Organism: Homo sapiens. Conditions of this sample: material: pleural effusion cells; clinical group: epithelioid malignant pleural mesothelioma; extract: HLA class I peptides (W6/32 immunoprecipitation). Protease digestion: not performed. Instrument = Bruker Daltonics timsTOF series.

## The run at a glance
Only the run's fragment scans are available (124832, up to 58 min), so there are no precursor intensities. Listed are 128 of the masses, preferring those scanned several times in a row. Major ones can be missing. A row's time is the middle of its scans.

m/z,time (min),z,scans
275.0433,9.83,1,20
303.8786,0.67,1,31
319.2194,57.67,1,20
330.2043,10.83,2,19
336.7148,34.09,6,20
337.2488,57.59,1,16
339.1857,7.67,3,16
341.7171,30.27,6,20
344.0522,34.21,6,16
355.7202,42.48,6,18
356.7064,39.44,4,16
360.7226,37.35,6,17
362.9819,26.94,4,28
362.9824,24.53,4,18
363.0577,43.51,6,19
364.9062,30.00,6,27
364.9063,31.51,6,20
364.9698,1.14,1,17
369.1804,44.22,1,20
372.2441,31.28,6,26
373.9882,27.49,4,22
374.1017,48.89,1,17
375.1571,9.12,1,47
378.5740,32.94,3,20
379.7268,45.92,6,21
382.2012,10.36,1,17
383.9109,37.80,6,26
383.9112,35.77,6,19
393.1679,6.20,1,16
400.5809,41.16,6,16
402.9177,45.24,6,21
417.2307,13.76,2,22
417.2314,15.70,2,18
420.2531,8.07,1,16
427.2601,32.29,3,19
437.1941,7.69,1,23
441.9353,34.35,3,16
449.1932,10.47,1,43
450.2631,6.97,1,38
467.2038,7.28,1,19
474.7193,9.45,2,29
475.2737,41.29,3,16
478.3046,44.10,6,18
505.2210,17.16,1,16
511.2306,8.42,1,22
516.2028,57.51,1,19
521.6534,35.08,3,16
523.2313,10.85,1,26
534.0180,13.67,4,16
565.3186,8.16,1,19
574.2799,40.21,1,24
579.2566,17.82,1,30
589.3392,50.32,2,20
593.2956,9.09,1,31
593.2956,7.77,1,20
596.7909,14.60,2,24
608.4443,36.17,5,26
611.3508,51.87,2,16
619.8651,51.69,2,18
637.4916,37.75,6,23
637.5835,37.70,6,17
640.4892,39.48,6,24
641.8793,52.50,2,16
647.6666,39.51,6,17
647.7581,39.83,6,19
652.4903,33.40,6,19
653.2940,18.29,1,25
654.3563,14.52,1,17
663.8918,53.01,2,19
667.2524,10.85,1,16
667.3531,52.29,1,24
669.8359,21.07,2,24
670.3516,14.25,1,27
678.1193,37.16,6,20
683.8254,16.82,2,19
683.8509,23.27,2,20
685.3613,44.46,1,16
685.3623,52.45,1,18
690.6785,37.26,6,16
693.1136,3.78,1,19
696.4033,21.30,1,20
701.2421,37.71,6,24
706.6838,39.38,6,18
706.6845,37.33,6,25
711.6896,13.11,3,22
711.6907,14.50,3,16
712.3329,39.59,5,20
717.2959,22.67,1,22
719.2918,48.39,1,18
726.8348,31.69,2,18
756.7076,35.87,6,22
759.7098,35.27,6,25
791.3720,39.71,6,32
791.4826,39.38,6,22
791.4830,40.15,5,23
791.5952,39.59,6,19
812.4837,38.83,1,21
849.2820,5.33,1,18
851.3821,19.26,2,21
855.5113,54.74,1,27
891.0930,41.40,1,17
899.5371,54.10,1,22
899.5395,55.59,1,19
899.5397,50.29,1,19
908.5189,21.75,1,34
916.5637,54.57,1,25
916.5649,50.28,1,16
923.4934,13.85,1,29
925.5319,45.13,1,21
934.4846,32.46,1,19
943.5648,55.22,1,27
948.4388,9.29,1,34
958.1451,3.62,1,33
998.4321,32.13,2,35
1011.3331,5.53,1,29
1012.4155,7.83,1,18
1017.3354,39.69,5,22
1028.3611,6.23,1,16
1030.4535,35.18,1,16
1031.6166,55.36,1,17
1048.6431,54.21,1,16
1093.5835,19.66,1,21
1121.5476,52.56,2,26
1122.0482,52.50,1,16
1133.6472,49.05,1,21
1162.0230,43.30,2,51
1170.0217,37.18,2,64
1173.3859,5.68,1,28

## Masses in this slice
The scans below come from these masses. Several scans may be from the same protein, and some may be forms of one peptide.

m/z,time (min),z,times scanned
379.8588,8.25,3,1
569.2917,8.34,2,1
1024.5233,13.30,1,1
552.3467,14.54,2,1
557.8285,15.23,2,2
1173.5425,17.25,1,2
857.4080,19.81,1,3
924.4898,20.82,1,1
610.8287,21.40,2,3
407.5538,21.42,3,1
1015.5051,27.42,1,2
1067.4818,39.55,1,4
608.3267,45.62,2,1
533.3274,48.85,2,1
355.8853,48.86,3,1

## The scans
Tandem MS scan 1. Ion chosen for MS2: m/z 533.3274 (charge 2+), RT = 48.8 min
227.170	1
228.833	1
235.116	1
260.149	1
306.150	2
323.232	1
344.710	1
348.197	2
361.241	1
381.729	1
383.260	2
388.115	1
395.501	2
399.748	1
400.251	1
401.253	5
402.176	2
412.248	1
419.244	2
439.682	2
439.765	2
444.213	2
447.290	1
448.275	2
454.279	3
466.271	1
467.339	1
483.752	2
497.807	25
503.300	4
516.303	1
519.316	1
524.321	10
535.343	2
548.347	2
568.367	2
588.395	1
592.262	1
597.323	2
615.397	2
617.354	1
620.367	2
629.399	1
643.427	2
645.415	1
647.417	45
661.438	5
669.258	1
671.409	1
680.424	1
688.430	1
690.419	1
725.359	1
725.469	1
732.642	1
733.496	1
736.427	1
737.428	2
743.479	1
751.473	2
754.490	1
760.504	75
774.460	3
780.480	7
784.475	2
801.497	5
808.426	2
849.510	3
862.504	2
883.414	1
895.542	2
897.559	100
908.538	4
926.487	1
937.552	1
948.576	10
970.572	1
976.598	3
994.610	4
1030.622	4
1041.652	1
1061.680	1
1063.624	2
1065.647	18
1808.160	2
Peptide matches:
1) APHLLRLFV	0.99
Assigned peaks: 647.42 y5, 760.50 y6 +L, 897.56 y7 +H, 994.61 y8 +P, 497.81 y8++, 306.15 b3 +APH, 419.24 b4 +L, 688.43 b6 +LR, 344.71 b6++, 801.50 b7 +L, 401.25 b7++, 948.58 b8 +F, 743.48 y6-NH3, 671.41 b6-NH3, 784.48 b7-NH3, 466.27 b8-NH3++, 524.32 prec-H2O++, 1065.65 prec, 227.17 internal LL, 235.12 internal PH, 348.20 internal PHL

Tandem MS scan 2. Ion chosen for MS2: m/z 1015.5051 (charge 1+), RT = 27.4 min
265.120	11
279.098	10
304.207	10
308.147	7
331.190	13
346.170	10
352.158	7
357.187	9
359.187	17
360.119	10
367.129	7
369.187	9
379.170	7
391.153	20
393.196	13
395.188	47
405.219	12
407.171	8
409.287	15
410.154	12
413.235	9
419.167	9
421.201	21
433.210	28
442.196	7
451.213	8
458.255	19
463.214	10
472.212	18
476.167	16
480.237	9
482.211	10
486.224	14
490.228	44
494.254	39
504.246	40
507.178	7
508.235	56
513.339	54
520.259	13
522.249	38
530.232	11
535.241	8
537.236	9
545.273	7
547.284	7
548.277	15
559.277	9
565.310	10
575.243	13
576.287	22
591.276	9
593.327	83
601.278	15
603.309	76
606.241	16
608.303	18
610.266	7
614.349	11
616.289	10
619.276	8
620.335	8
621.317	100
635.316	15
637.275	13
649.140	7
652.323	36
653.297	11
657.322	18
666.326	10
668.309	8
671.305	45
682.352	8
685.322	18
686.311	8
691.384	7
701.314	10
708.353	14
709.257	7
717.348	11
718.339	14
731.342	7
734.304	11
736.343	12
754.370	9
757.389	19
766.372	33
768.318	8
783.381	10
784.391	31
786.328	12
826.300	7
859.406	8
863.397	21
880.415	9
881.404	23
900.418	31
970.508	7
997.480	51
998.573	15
Peptide matches:
1) VYTSGIYNV	0.99
Assigned peaks: 395.19 y3 +YNV, 652.32 y6 +SGI, 451.21 b4, 508.24 b5 +G, 621.32 b6 +I, 736.34 y7-NH3, 490.23 b5-H2O, 603.31 b6-H2O, 766.37 b7-H2O, 880.42 b8-H2O, 480.24 a5, 593.33 a6, 997.48 prec-H2O, 359.19 internal TSGI, 421.20 internal SGIY

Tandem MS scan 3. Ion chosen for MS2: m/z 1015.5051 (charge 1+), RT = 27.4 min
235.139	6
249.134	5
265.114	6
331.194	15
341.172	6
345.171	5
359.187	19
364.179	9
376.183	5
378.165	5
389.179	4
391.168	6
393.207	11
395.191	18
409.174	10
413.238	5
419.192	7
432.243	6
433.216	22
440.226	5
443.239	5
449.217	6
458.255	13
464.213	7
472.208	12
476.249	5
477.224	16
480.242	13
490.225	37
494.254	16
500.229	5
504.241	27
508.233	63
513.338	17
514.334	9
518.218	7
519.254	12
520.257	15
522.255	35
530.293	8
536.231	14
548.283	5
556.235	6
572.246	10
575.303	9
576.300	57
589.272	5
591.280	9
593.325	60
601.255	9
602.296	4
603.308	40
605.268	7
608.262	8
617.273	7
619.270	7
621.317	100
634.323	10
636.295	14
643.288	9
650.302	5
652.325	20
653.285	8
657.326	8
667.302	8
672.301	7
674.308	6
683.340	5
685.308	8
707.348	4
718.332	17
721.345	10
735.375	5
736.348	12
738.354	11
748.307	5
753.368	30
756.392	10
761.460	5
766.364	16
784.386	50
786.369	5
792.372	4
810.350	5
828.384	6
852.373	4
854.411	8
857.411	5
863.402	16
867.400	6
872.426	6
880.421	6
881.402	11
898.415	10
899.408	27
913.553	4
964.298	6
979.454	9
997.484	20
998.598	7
Same precursor as scan 2 and at about the same time. The peaks in common include scan 2's b5, b6, y3 and y6.
Peptide matches:
1) VYTSGIYNV	0.99
Assigned peaks: 395.19 y3 +YNV, 652.33 y6 +SGI, 753.37 y7 +T, 364.18 b3 +VYT, 508.23 b5 +SG, 621.32 b6 +I, 784.39 b7 +Y, 898.42 b8 +N, 634.32 y6-H2O, 735.38 y7-H2O, 736.35 y7-NH3, 899.41 y8-NH3, 433.22 b4-H2O, 490.23 b5-H2O, 603.31 b6-H2O, 766.36 b7-H2O, 880.42 b8-H2O, 881.40 b8-NH3, 235.14 a2, 480.24 a5, 593.33 a6, 756.39 a7, 997.48 prec-H2O, 359.19 internal TSGI

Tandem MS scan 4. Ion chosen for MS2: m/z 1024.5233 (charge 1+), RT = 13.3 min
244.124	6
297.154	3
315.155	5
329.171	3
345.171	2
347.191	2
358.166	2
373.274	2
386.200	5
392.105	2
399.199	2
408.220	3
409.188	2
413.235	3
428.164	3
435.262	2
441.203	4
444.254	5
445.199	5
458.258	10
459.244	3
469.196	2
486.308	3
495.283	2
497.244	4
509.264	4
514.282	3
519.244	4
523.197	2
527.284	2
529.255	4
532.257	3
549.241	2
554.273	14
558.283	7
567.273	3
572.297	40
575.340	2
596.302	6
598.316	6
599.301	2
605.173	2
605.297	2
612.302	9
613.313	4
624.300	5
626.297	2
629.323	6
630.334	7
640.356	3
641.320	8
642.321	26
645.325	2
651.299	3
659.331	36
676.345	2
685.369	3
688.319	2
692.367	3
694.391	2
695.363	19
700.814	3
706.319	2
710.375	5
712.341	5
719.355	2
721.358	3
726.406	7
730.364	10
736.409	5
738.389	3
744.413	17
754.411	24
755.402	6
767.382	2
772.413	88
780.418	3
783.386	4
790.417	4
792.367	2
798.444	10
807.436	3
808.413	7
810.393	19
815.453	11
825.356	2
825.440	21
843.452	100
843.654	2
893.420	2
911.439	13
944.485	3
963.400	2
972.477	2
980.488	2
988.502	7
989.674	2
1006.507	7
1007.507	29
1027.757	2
Peptide matches:
1) ITDKNSLAY	0.99
Assigned peaks: 567.27 y5, 695.36 y6 +K, 810.39 y7 +D, 911.44 y8 +T, 458.26 b4, 572.30 b5 +N, 659.33 b6 +S, 772.41 b7 +L, 843.45 b8 +A, 641.32 b6-H2O, 754.41 b7-H2O, 825.44 b8-H2O, 744.41 a7, 815.45 a8, 1006.51 prec-H2O, 244.12 internal DK, 345.17 internal TDK, 358.17 internal DKN, 386.20 internal NSLA, 445.20 internal DKNS, 755.40 b7-H2O isotope

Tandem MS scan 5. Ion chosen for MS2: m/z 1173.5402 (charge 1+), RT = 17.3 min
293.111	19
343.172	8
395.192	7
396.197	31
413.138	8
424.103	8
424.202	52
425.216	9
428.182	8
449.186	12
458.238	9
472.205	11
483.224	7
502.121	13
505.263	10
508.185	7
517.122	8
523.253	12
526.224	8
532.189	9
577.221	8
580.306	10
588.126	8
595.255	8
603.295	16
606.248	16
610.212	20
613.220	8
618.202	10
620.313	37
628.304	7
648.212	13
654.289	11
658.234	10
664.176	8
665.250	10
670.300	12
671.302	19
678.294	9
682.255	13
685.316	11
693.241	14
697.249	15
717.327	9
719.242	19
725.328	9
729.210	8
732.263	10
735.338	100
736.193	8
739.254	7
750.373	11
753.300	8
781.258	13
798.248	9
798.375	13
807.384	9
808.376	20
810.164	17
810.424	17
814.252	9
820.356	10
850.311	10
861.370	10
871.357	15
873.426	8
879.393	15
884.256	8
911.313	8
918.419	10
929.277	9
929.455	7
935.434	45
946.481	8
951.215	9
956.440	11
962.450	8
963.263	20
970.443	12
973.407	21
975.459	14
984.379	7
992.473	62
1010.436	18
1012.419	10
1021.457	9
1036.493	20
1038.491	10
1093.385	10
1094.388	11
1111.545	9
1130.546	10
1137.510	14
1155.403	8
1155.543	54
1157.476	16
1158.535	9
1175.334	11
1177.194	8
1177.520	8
Peptide matches:
1) HTQGPVDGSLY	0.99
Assigned peaks: 750.37 y7, 807.38 y8 +G, 935.43 y9 +Q, 1036.49 y10 +T, 620.31 b6, 735.34 b7 +D, 879.39 b9 +GS, 992.47 b10 +L, 918.42 y9-NH3, 603.30 b6-NH3, 717.33 b7-H2O, 861.37 b9-H2O, 975.46 b10-NH3, 1155.54 prec-H2O

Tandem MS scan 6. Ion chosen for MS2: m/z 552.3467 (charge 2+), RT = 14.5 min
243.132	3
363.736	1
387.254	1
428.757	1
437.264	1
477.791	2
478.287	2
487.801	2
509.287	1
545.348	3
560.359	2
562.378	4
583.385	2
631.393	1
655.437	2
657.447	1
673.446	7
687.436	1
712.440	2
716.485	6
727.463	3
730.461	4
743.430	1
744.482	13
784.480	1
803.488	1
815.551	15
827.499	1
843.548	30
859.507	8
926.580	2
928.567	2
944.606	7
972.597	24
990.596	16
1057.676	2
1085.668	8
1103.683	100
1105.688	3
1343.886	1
Peptide matches:
1) IFRKKAVEL	0.99
Assigned peaks: 687.44 y6, 990.60 y8 +FR, 545.35 b4, 673.45 b5 +K, 744.48 b6 +A, 843.55 b7 +V, 972.60 b8 +E, 243.13 y2-H2O, 655.44 b5-H2O, 727.46 b6-NH3, 363.74 b6-H2O++, 477.79 b8-H2O++, 478.29 b8-NH3++, 716.49 a6, 815.55 a7, 944.61 a8, 1103.68 prec, 560.36 internal FRKK

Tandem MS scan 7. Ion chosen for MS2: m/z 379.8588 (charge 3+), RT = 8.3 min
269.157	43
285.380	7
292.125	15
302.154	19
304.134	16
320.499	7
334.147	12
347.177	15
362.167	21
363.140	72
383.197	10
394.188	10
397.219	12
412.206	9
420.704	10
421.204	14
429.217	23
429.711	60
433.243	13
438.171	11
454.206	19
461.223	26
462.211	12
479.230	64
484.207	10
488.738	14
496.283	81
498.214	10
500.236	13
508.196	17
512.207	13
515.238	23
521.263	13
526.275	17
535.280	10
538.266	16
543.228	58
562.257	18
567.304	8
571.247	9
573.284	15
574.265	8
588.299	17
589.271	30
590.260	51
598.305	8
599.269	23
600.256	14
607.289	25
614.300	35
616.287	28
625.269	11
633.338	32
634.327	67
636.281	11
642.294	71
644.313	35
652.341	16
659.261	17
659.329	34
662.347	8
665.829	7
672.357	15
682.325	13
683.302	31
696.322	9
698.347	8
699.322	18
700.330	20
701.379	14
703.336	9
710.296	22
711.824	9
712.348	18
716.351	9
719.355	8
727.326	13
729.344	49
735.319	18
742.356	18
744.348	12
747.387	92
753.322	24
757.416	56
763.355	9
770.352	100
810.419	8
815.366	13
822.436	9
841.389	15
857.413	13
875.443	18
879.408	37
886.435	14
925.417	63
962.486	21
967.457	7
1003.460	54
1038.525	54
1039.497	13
Peptide matches:
1) VYQNHVQHL	0.99
Assigned peaks: 269.16 y2 +HL, 397.22 y3 +Q, 496.28 y4 +V, 633.34 y5 +H, 747.39 y6 +N, 875.44 y7 +Q, 1038.53 y8 +Y, 642.29 b5, 429.71 y7-NH3++, 625.27 b5-NH3, 614.30 a5, 479.23 internal QNHV, 543.23 internal YQNH

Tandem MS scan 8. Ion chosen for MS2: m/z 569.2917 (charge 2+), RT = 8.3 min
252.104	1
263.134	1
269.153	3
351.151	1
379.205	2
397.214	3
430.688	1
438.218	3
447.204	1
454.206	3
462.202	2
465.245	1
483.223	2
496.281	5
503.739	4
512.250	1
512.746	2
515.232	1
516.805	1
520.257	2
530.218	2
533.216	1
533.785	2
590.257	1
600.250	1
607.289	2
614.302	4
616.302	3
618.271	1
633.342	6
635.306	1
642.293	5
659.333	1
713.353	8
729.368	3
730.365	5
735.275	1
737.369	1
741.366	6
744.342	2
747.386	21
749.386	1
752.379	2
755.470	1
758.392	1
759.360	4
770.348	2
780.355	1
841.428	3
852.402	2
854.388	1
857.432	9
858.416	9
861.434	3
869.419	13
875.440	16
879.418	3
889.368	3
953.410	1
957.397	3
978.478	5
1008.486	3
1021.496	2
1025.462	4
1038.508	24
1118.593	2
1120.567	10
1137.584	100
The same neutral mass as scan 7, in a different charge state and at about the same time. Shared peaks include that scan's b5, y2, y3, y4, y5, y6, y7 and y8.
Peptide matches:
1) VYQNHVQHL	0.99
Assigned peaks: 269.15 y2 +HL, 397.21 y3 +Q, 496.28 y4 +V, 633.34 y5 +H, 747.39 y6 +N, 875.44 y7 +Q, 438.22 y7++, 1038.51 y8 +Y, 263.13 b2 +VY, 642.29 b5 +QNH, 741.37 b6 +V, 869.42 b7 +Q, 503.74 b8++ +H, 379.21 y3-H2O, 616.30 y5-NH3, 730.37 y6-NH3, 858.42 y7-NH3, 1021.50 y8-NH3, 852.40 b7-NH3, 614.30 a5, 841.43 a7, 1137.58 prec

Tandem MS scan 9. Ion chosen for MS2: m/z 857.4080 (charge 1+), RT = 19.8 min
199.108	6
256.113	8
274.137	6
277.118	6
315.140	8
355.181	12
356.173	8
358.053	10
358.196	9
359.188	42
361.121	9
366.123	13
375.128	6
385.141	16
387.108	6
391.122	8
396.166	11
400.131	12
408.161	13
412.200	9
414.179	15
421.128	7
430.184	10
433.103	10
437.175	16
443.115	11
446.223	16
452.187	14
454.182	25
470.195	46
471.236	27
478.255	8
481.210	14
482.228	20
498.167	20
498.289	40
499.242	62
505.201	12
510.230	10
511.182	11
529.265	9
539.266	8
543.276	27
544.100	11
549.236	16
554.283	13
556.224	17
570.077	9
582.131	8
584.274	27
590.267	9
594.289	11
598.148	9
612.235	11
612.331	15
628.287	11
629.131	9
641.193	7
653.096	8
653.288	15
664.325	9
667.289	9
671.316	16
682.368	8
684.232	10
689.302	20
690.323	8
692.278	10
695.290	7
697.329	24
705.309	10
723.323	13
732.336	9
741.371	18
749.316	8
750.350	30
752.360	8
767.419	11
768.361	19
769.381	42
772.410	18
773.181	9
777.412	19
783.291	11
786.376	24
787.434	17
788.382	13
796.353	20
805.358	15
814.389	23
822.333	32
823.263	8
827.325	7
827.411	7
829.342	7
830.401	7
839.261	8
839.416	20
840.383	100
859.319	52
Peptide matches:
1) APWGSPTAA	0.99
Assigned peaks: 359.19 y4, 446.22 y5 +S, 689.30 y7 +WG, 786.38 y8 +P, 355.18 b3 +APW, 412.20 b4 +G, 499.24 b5 +S, 697.33 b7 +PT, 768.36 b8 +A, 671.32 y7-H2O, 481.21 b5-H2O, 750.35 b8-H2O, 471.24 a5, 839.42 prec-H2O, 840.38 prec-NH3

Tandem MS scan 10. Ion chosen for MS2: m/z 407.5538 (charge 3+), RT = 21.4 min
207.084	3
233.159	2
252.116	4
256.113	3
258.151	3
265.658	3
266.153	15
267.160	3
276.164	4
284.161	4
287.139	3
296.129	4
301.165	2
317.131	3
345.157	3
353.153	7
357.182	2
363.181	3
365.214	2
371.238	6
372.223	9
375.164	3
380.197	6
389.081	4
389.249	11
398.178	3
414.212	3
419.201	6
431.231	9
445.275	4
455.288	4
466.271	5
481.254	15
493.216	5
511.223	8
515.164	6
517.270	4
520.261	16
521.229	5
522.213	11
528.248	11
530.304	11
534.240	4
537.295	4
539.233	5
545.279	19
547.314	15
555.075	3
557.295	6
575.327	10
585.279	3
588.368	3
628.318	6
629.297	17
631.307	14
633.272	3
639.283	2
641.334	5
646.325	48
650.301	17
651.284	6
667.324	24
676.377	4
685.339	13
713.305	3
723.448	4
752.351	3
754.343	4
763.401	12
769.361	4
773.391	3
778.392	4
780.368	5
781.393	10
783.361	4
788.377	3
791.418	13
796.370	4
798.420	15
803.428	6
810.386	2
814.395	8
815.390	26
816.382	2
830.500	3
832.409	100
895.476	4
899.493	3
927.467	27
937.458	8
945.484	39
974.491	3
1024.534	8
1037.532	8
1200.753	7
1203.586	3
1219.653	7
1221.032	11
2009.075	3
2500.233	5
Peptide matches:
1) KFIWTNHKF	0.95
Assigned peaks: 431.23 y3 +HKF, 545.28 y4 +N, 646.33 y5 +T, 832.41 y6 +W, 945.48 y7 +I, 276.16 b2 +KF, 389.25 b3 +I, 575.33 b4 +W, 676.38 b5 +T, 927.47 b7 +NH, 414.21 y3-NH3, 528.25 y4-NH3, 628.32 y5-H2O, 629.30 y5-NH3, 814.40 y6-H2O, 815.39 y6-NH3, 258.15 b2-H2O, 371.24 b3-H2O, 372.22 b3-NH3, 773.39 b6-NH3, 1037.53 b8-H2O, 266.15 internal HK, 353.15 internal TNH, 380.20 internal NHK, 481.25 internal TNHK, 539.23 internal WTNH, 267.16 internal HK isotope, 816.38 y6-NH3 isotope

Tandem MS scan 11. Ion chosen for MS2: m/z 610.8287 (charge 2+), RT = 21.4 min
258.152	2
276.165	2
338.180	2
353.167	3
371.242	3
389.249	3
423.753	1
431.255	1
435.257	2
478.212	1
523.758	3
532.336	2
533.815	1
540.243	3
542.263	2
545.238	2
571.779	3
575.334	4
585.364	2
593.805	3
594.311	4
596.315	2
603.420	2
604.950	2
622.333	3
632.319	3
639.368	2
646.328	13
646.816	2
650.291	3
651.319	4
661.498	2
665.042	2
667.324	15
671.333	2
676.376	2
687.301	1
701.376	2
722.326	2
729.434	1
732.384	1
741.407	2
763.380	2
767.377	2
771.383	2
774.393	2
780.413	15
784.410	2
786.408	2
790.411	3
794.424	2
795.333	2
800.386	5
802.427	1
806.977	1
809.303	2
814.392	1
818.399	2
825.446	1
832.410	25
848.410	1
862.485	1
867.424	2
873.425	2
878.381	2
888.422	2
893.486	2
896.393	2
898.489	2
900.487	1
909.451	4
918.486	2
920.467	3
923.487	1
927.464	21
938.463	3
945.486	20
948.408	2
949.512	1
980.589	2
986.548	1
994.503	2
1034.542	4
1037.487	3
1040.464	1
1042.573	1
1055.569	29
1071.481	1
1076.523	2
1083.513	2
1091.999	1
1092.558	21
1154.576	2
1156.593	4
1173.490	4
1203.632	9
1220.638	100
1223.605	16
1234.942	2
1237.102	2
Same neutral mass as scan 10, in a different charge state and at about the same time. Recurring here: that scan's b2, b3, b4, b5, b7, y5, y6 and y7.
Peptide matches:
1) KFIWTNHKF	0.99
Assigned peaks: 431.26 y3 +HKF, 646.33 y5 +TN, 832.41 y6 +W, 945.49 y7 +I, 1092.56 y8 +F, 276.17 b2 +KF, 389.25 b3 +I, 575.33 b4 +W, 676.38 b5 +T, 790.41 b6 +N, 927.46 b7 +H, 1055.57 b8 +K, 814.39 y6-H2O, 258.15 b2-H2O, 371.24 b3-H2O, 909.45 b7-H2O, 1220.64 prec

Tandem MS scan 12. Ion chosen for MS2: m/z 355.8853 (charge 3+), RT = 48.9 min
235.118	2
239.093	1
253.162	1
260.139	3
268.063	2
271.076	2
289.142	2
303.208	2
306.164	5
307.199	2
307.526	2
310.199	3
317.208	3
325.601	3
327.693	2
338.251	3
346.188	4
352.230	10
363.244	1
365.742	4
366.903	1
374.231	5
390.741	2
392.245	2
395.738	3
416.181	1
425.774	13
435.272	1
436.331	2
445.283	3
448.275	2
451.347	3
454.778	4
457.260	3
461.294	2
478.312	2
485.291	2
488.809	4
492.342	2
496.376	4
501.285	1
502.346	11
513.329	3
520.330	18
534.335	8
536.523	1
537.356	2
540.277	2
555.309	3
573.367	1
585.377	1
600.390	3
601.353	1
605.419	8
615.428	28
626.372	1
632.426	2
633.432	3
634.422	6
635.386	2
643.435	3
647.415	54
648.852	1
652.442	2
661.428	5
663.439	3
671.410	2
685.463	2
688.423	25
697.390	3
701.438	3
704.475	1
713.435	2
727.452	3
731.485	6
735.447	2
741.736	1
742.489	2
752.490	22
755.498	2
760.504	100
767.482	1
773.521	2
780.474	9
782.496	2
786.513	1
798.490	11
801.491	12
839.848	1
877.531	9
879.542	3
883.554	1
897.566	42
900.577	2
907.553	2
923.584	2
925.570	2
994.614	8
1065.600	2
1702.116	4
The same neutral mass as scan 1, at another charge and at about the same time. The peaks in common include that scan's b6, b7, y5, y6, y7 and y8.
Peptide matches:
1) APHLLRLFV	0.99
Assigned peaks: 534.34 y4, 647.42 y5 +L, 760.50 y6 +L, 897.57 y7 +H, 994.61 y8 +P, 688.42 b6, 801.49 b7 +L, 671.41 b6-NH3, 392.25 b7-H2O++, 773.52 a7, 235.12 internal PH, 520.33 internal HLLR

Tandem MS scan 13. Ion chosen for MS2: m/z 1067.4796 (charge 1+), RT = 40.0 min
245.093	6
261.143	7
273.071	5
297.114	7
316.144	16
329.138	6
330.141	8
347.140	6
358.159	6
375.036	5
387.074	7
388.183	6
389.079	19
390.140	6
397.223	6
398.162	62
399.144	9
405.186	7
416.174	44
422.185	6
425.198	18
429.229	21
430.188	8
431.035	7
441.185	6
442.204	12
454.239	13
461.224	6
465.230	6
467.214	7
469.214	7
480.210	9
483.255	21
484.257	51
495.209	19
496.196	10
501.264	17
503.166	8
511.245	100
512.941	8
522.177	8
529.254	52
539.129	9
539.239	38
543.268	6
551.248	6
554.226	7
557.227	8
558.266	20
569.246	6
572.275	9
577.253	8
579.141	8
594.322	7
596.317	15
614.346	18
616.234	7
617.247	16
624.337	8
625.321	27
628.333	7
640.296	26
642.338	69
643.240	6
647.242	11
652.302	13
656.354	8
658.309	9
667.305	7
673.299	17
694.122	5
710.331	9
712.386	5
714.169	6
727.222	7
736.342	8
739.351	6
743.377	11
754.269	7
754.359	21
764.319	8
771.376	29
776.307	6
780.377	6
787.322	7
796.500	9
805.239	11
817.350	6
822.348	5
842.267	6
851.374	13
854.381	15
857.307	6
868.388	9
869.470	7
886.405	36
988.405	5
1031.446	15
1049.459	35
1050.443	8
Peptide matches:
1) NVDSILEDY	0.99
Assigned peaks: 297.11 y2 +DY, 539.24 y4 +LE, 652.30 y5 +I, 739.35 y6 +S, 854.38 y7 +D, 329.14 b3 +NVD, 416.17 b4 +S, 529.25 b5 +I, 642.34 b6 +L, 771.38 b7 +E, 886.41 b8 +D, 398.16 b4-H2O, 399.14 b4-NH3, 511.25 b5-H2O, 624.34 b6-H2O, 625.32 b6-NH3, 754.36 b7-NH3, 868.39 b8-H2O, 388.18 a4, 501.26 a5, 614.35 a6, 743.38 a7, 1049.46 prec-H2O, 1050.44 prec-NH3, 316.14 internal DSI, 358.16 internal LED, 429.23 internal DSIL

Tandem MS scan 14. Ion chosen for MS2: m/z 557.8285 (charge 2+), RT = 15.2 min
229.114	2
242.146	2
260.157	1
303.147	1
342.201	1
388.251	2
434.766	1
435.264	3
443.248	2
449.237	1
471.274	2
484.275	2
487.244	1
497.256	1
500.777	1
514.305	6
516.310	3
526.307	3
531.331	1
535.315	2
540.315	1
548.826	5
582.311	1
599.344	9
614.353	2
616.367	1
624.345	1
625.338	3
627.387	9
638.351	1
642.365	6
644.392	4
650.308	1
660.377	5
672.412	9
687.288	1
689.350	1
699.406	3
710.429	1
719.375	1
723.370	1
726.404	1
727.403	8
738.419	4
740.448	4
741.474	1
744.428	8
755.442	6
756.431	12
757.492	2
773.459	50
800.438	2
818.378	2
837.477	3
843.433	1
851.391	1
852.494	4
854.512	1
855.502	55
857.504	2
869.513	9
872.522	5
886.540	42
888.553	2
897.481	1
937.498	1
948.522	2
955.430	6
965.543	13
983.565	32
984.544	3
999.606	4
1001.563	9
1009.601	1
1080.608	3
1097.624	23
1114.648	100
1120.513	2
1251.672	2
Peptide matches:
1) DLITRQKQL	0.95
Assigned peaks: 260.16 y2 +QL, 388.25 y3 +K, 516.31 y4 +Q, 672.41 y5 +R, 773.46 y6 +T, 886.54 y7 +I, 999.61 y8 +L, 229.11 b2 +DL, 342.20 b3 +I, 443.25 b4 +T, 599.34 b5 +R, 727.40 b6 +Q, 855.50 b7 +K, 983.57 b8 +Q, 242.15 y2-H2O, 755.44 y6-H2O, 756.43 y6-NH3, 869.51 y7-NH3, 434.77 y7-H2O++, 435.26 y7-NH3++, 582.31 b5-NH3, 837.48 b7-H2O, 965.54 b8-H2O, 699.41 a6, 548.83 prec-H2O++, 1114.65 prec, 514.31 internal TRQK

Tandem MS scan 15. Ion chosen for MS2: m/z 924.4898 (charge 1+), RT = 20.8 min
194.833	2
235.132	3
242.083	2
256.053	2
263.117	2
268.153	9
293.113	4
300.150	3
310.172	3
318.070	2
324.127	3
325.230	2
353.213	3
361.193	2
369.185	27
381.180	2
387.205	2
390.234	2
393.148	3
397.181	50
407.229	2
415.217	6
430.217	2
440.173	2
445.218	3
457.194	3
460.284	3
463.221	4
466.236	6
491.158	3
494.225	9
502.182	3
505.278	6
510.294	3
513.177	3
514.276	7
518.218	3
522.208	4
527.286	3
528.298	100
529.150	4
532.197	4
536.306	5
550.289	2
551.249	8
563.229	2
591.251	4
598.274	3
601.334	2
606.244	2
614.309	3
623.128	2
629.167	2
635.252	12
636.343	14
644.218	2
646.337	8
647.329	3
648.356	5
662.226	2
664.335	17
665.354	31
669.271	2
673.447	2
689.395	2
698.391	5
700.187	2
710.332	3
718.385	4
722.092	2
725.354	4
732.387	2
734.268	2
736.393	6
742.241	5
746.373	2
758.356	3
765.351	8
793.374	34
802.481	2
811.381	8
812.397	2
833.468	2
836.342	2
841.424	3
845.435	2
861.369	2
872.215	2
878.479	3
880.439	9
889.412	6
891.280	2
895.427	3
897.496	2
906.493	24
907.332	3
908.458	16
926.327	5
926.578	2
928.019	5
Peptide matches:
1) TSAHPGLEL	0.90
Assigned peaks: 528.30 y5, 665.35 y6 +H, 736.39 y7 +A, 397.18 b4, 494.23 b5 +P, 551.25 b6 +G, 664.34 b7 +L, 793.37 b8 +E, 510.29 y5-H2O, 718.39 y7-H2O, 369.19 a4, 466.24 a5, 636.34 a7, 300.15 internal GLE

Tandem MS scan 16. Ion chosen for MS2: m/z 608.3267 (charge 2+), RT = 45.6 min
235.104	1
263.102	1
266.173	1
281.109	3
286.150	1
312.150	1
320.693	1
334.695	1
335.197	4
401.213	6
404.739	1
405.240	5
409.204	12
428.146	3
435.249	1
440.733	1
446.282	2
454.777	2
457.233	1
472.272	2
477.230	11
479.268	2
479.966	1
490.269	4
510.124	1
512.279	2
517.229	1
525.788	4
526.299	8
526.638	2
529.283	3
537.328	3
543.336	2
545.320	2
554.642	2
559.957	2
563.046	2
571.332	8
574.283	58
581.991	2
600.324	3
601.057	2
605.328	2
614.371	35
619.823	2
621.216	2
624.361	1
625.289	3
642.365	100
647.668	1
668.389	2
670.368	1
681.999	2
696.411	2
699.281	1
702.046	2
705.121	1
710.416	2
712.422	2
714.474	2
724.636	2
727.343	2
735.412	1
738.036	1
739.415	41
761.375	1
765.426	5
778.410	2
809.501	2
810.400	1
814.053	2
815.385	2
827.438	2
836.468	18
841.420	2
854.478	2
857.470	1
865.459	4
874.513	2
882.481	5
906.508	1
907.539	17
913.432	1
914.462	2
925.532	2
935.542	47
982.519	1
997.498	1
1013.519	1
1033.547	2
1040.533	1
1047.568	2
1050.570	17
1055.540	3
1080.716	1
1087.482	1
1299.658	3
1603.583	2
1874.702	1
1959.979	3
Peptide matches:
1) APFRGLPPVDF	0.99
Assigned peaks: 281.11 y2 +DF, 477.23 y4 +PV, 574.28 y5 +P, 1047.57 y9, 472.27 b4, 529.28 b5 +G, 642.37 b6 +L, 739.42 b7 +P, 836.47 b8 +P, 935.54 b9 +V, 1050.57 b10 +D, 525.79 b10++, 263.10 y2-H2O, 882.48 y8-H2O, 624.36 b6-H2O, 1033.55 b10-NH3, 614.37 a6, 907.54 a9, 312.15 internal PVD, 409.20 internal PPVD, 571.33 internal PFRGL, 668.39 internal PFRGLP

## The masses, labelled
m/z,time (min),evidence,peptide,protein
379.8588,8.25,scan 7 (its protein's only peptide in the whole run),VYQNHVQHL,ARHGAP5 (rests on one peptide)
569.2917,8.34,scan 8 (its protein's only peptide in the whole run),VYQNHVQHL,ARHGAP5 (rests on one peptide)
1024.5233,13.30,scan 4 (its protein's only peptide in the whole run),ITDKNSLAY,CWC22 (rests on one peptide)
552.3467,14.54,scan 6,IFRKKAVEL,MAN1A1
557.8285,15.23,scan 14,DLITRQKQL,MORF4L1
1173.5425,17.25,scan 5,HTQGPVDGSLY,TNS3
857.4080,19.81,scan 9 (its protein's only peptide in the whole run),APWGSPTAA,FUT4 (rests on one peptide)
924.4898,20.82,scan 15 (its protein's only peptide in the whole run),TSAHPGLEL,SLCO2B1 (rests on one peptide)
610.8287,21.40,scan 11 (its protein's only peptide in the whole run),KFIWTNHKF,NDUFA12 (rests on one peptide)
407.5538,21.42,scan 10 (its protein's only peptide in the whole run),KFIWTNHKF,NDUFA12 (rests on one peptide)
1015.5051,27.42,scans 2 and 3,VYTSGIYNV,TNS3
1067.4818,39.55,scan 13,NVDSILEDY,MORF4L1
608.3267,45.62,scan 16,APFRGLPPVDF,MAN1A1
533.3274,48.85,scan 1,APHLLRLFV,MORF4L1 (or a close relative)
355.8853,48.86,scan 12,APHLLRLFV,MORF4L1 (or a close relative)

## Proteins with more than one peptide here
- Scans 1, 12, 13 and 14: 3 peptides of Mortality factor 4-like protein 1 (MORF4L1, Q9UBU8). These scans cover residues 212-220, 228-236 and 299-307 of its 362 residues. 1 of the peptides could also come from a close relative.
- Scans 2, 3 and 5: 2 peptides of Tensin-3 (TNS3, Q68CZ2). These scans cover residues 210-218 and 344-354 of its 1445 residues.
- Scans 6 and 16: 2 peptides of Mannosyl-oligosaccharide 1,2-alpha-mannosidase IA (MAN1A1, P33908). These scans cover residues 166-176 and 300-308 of its 653 residues.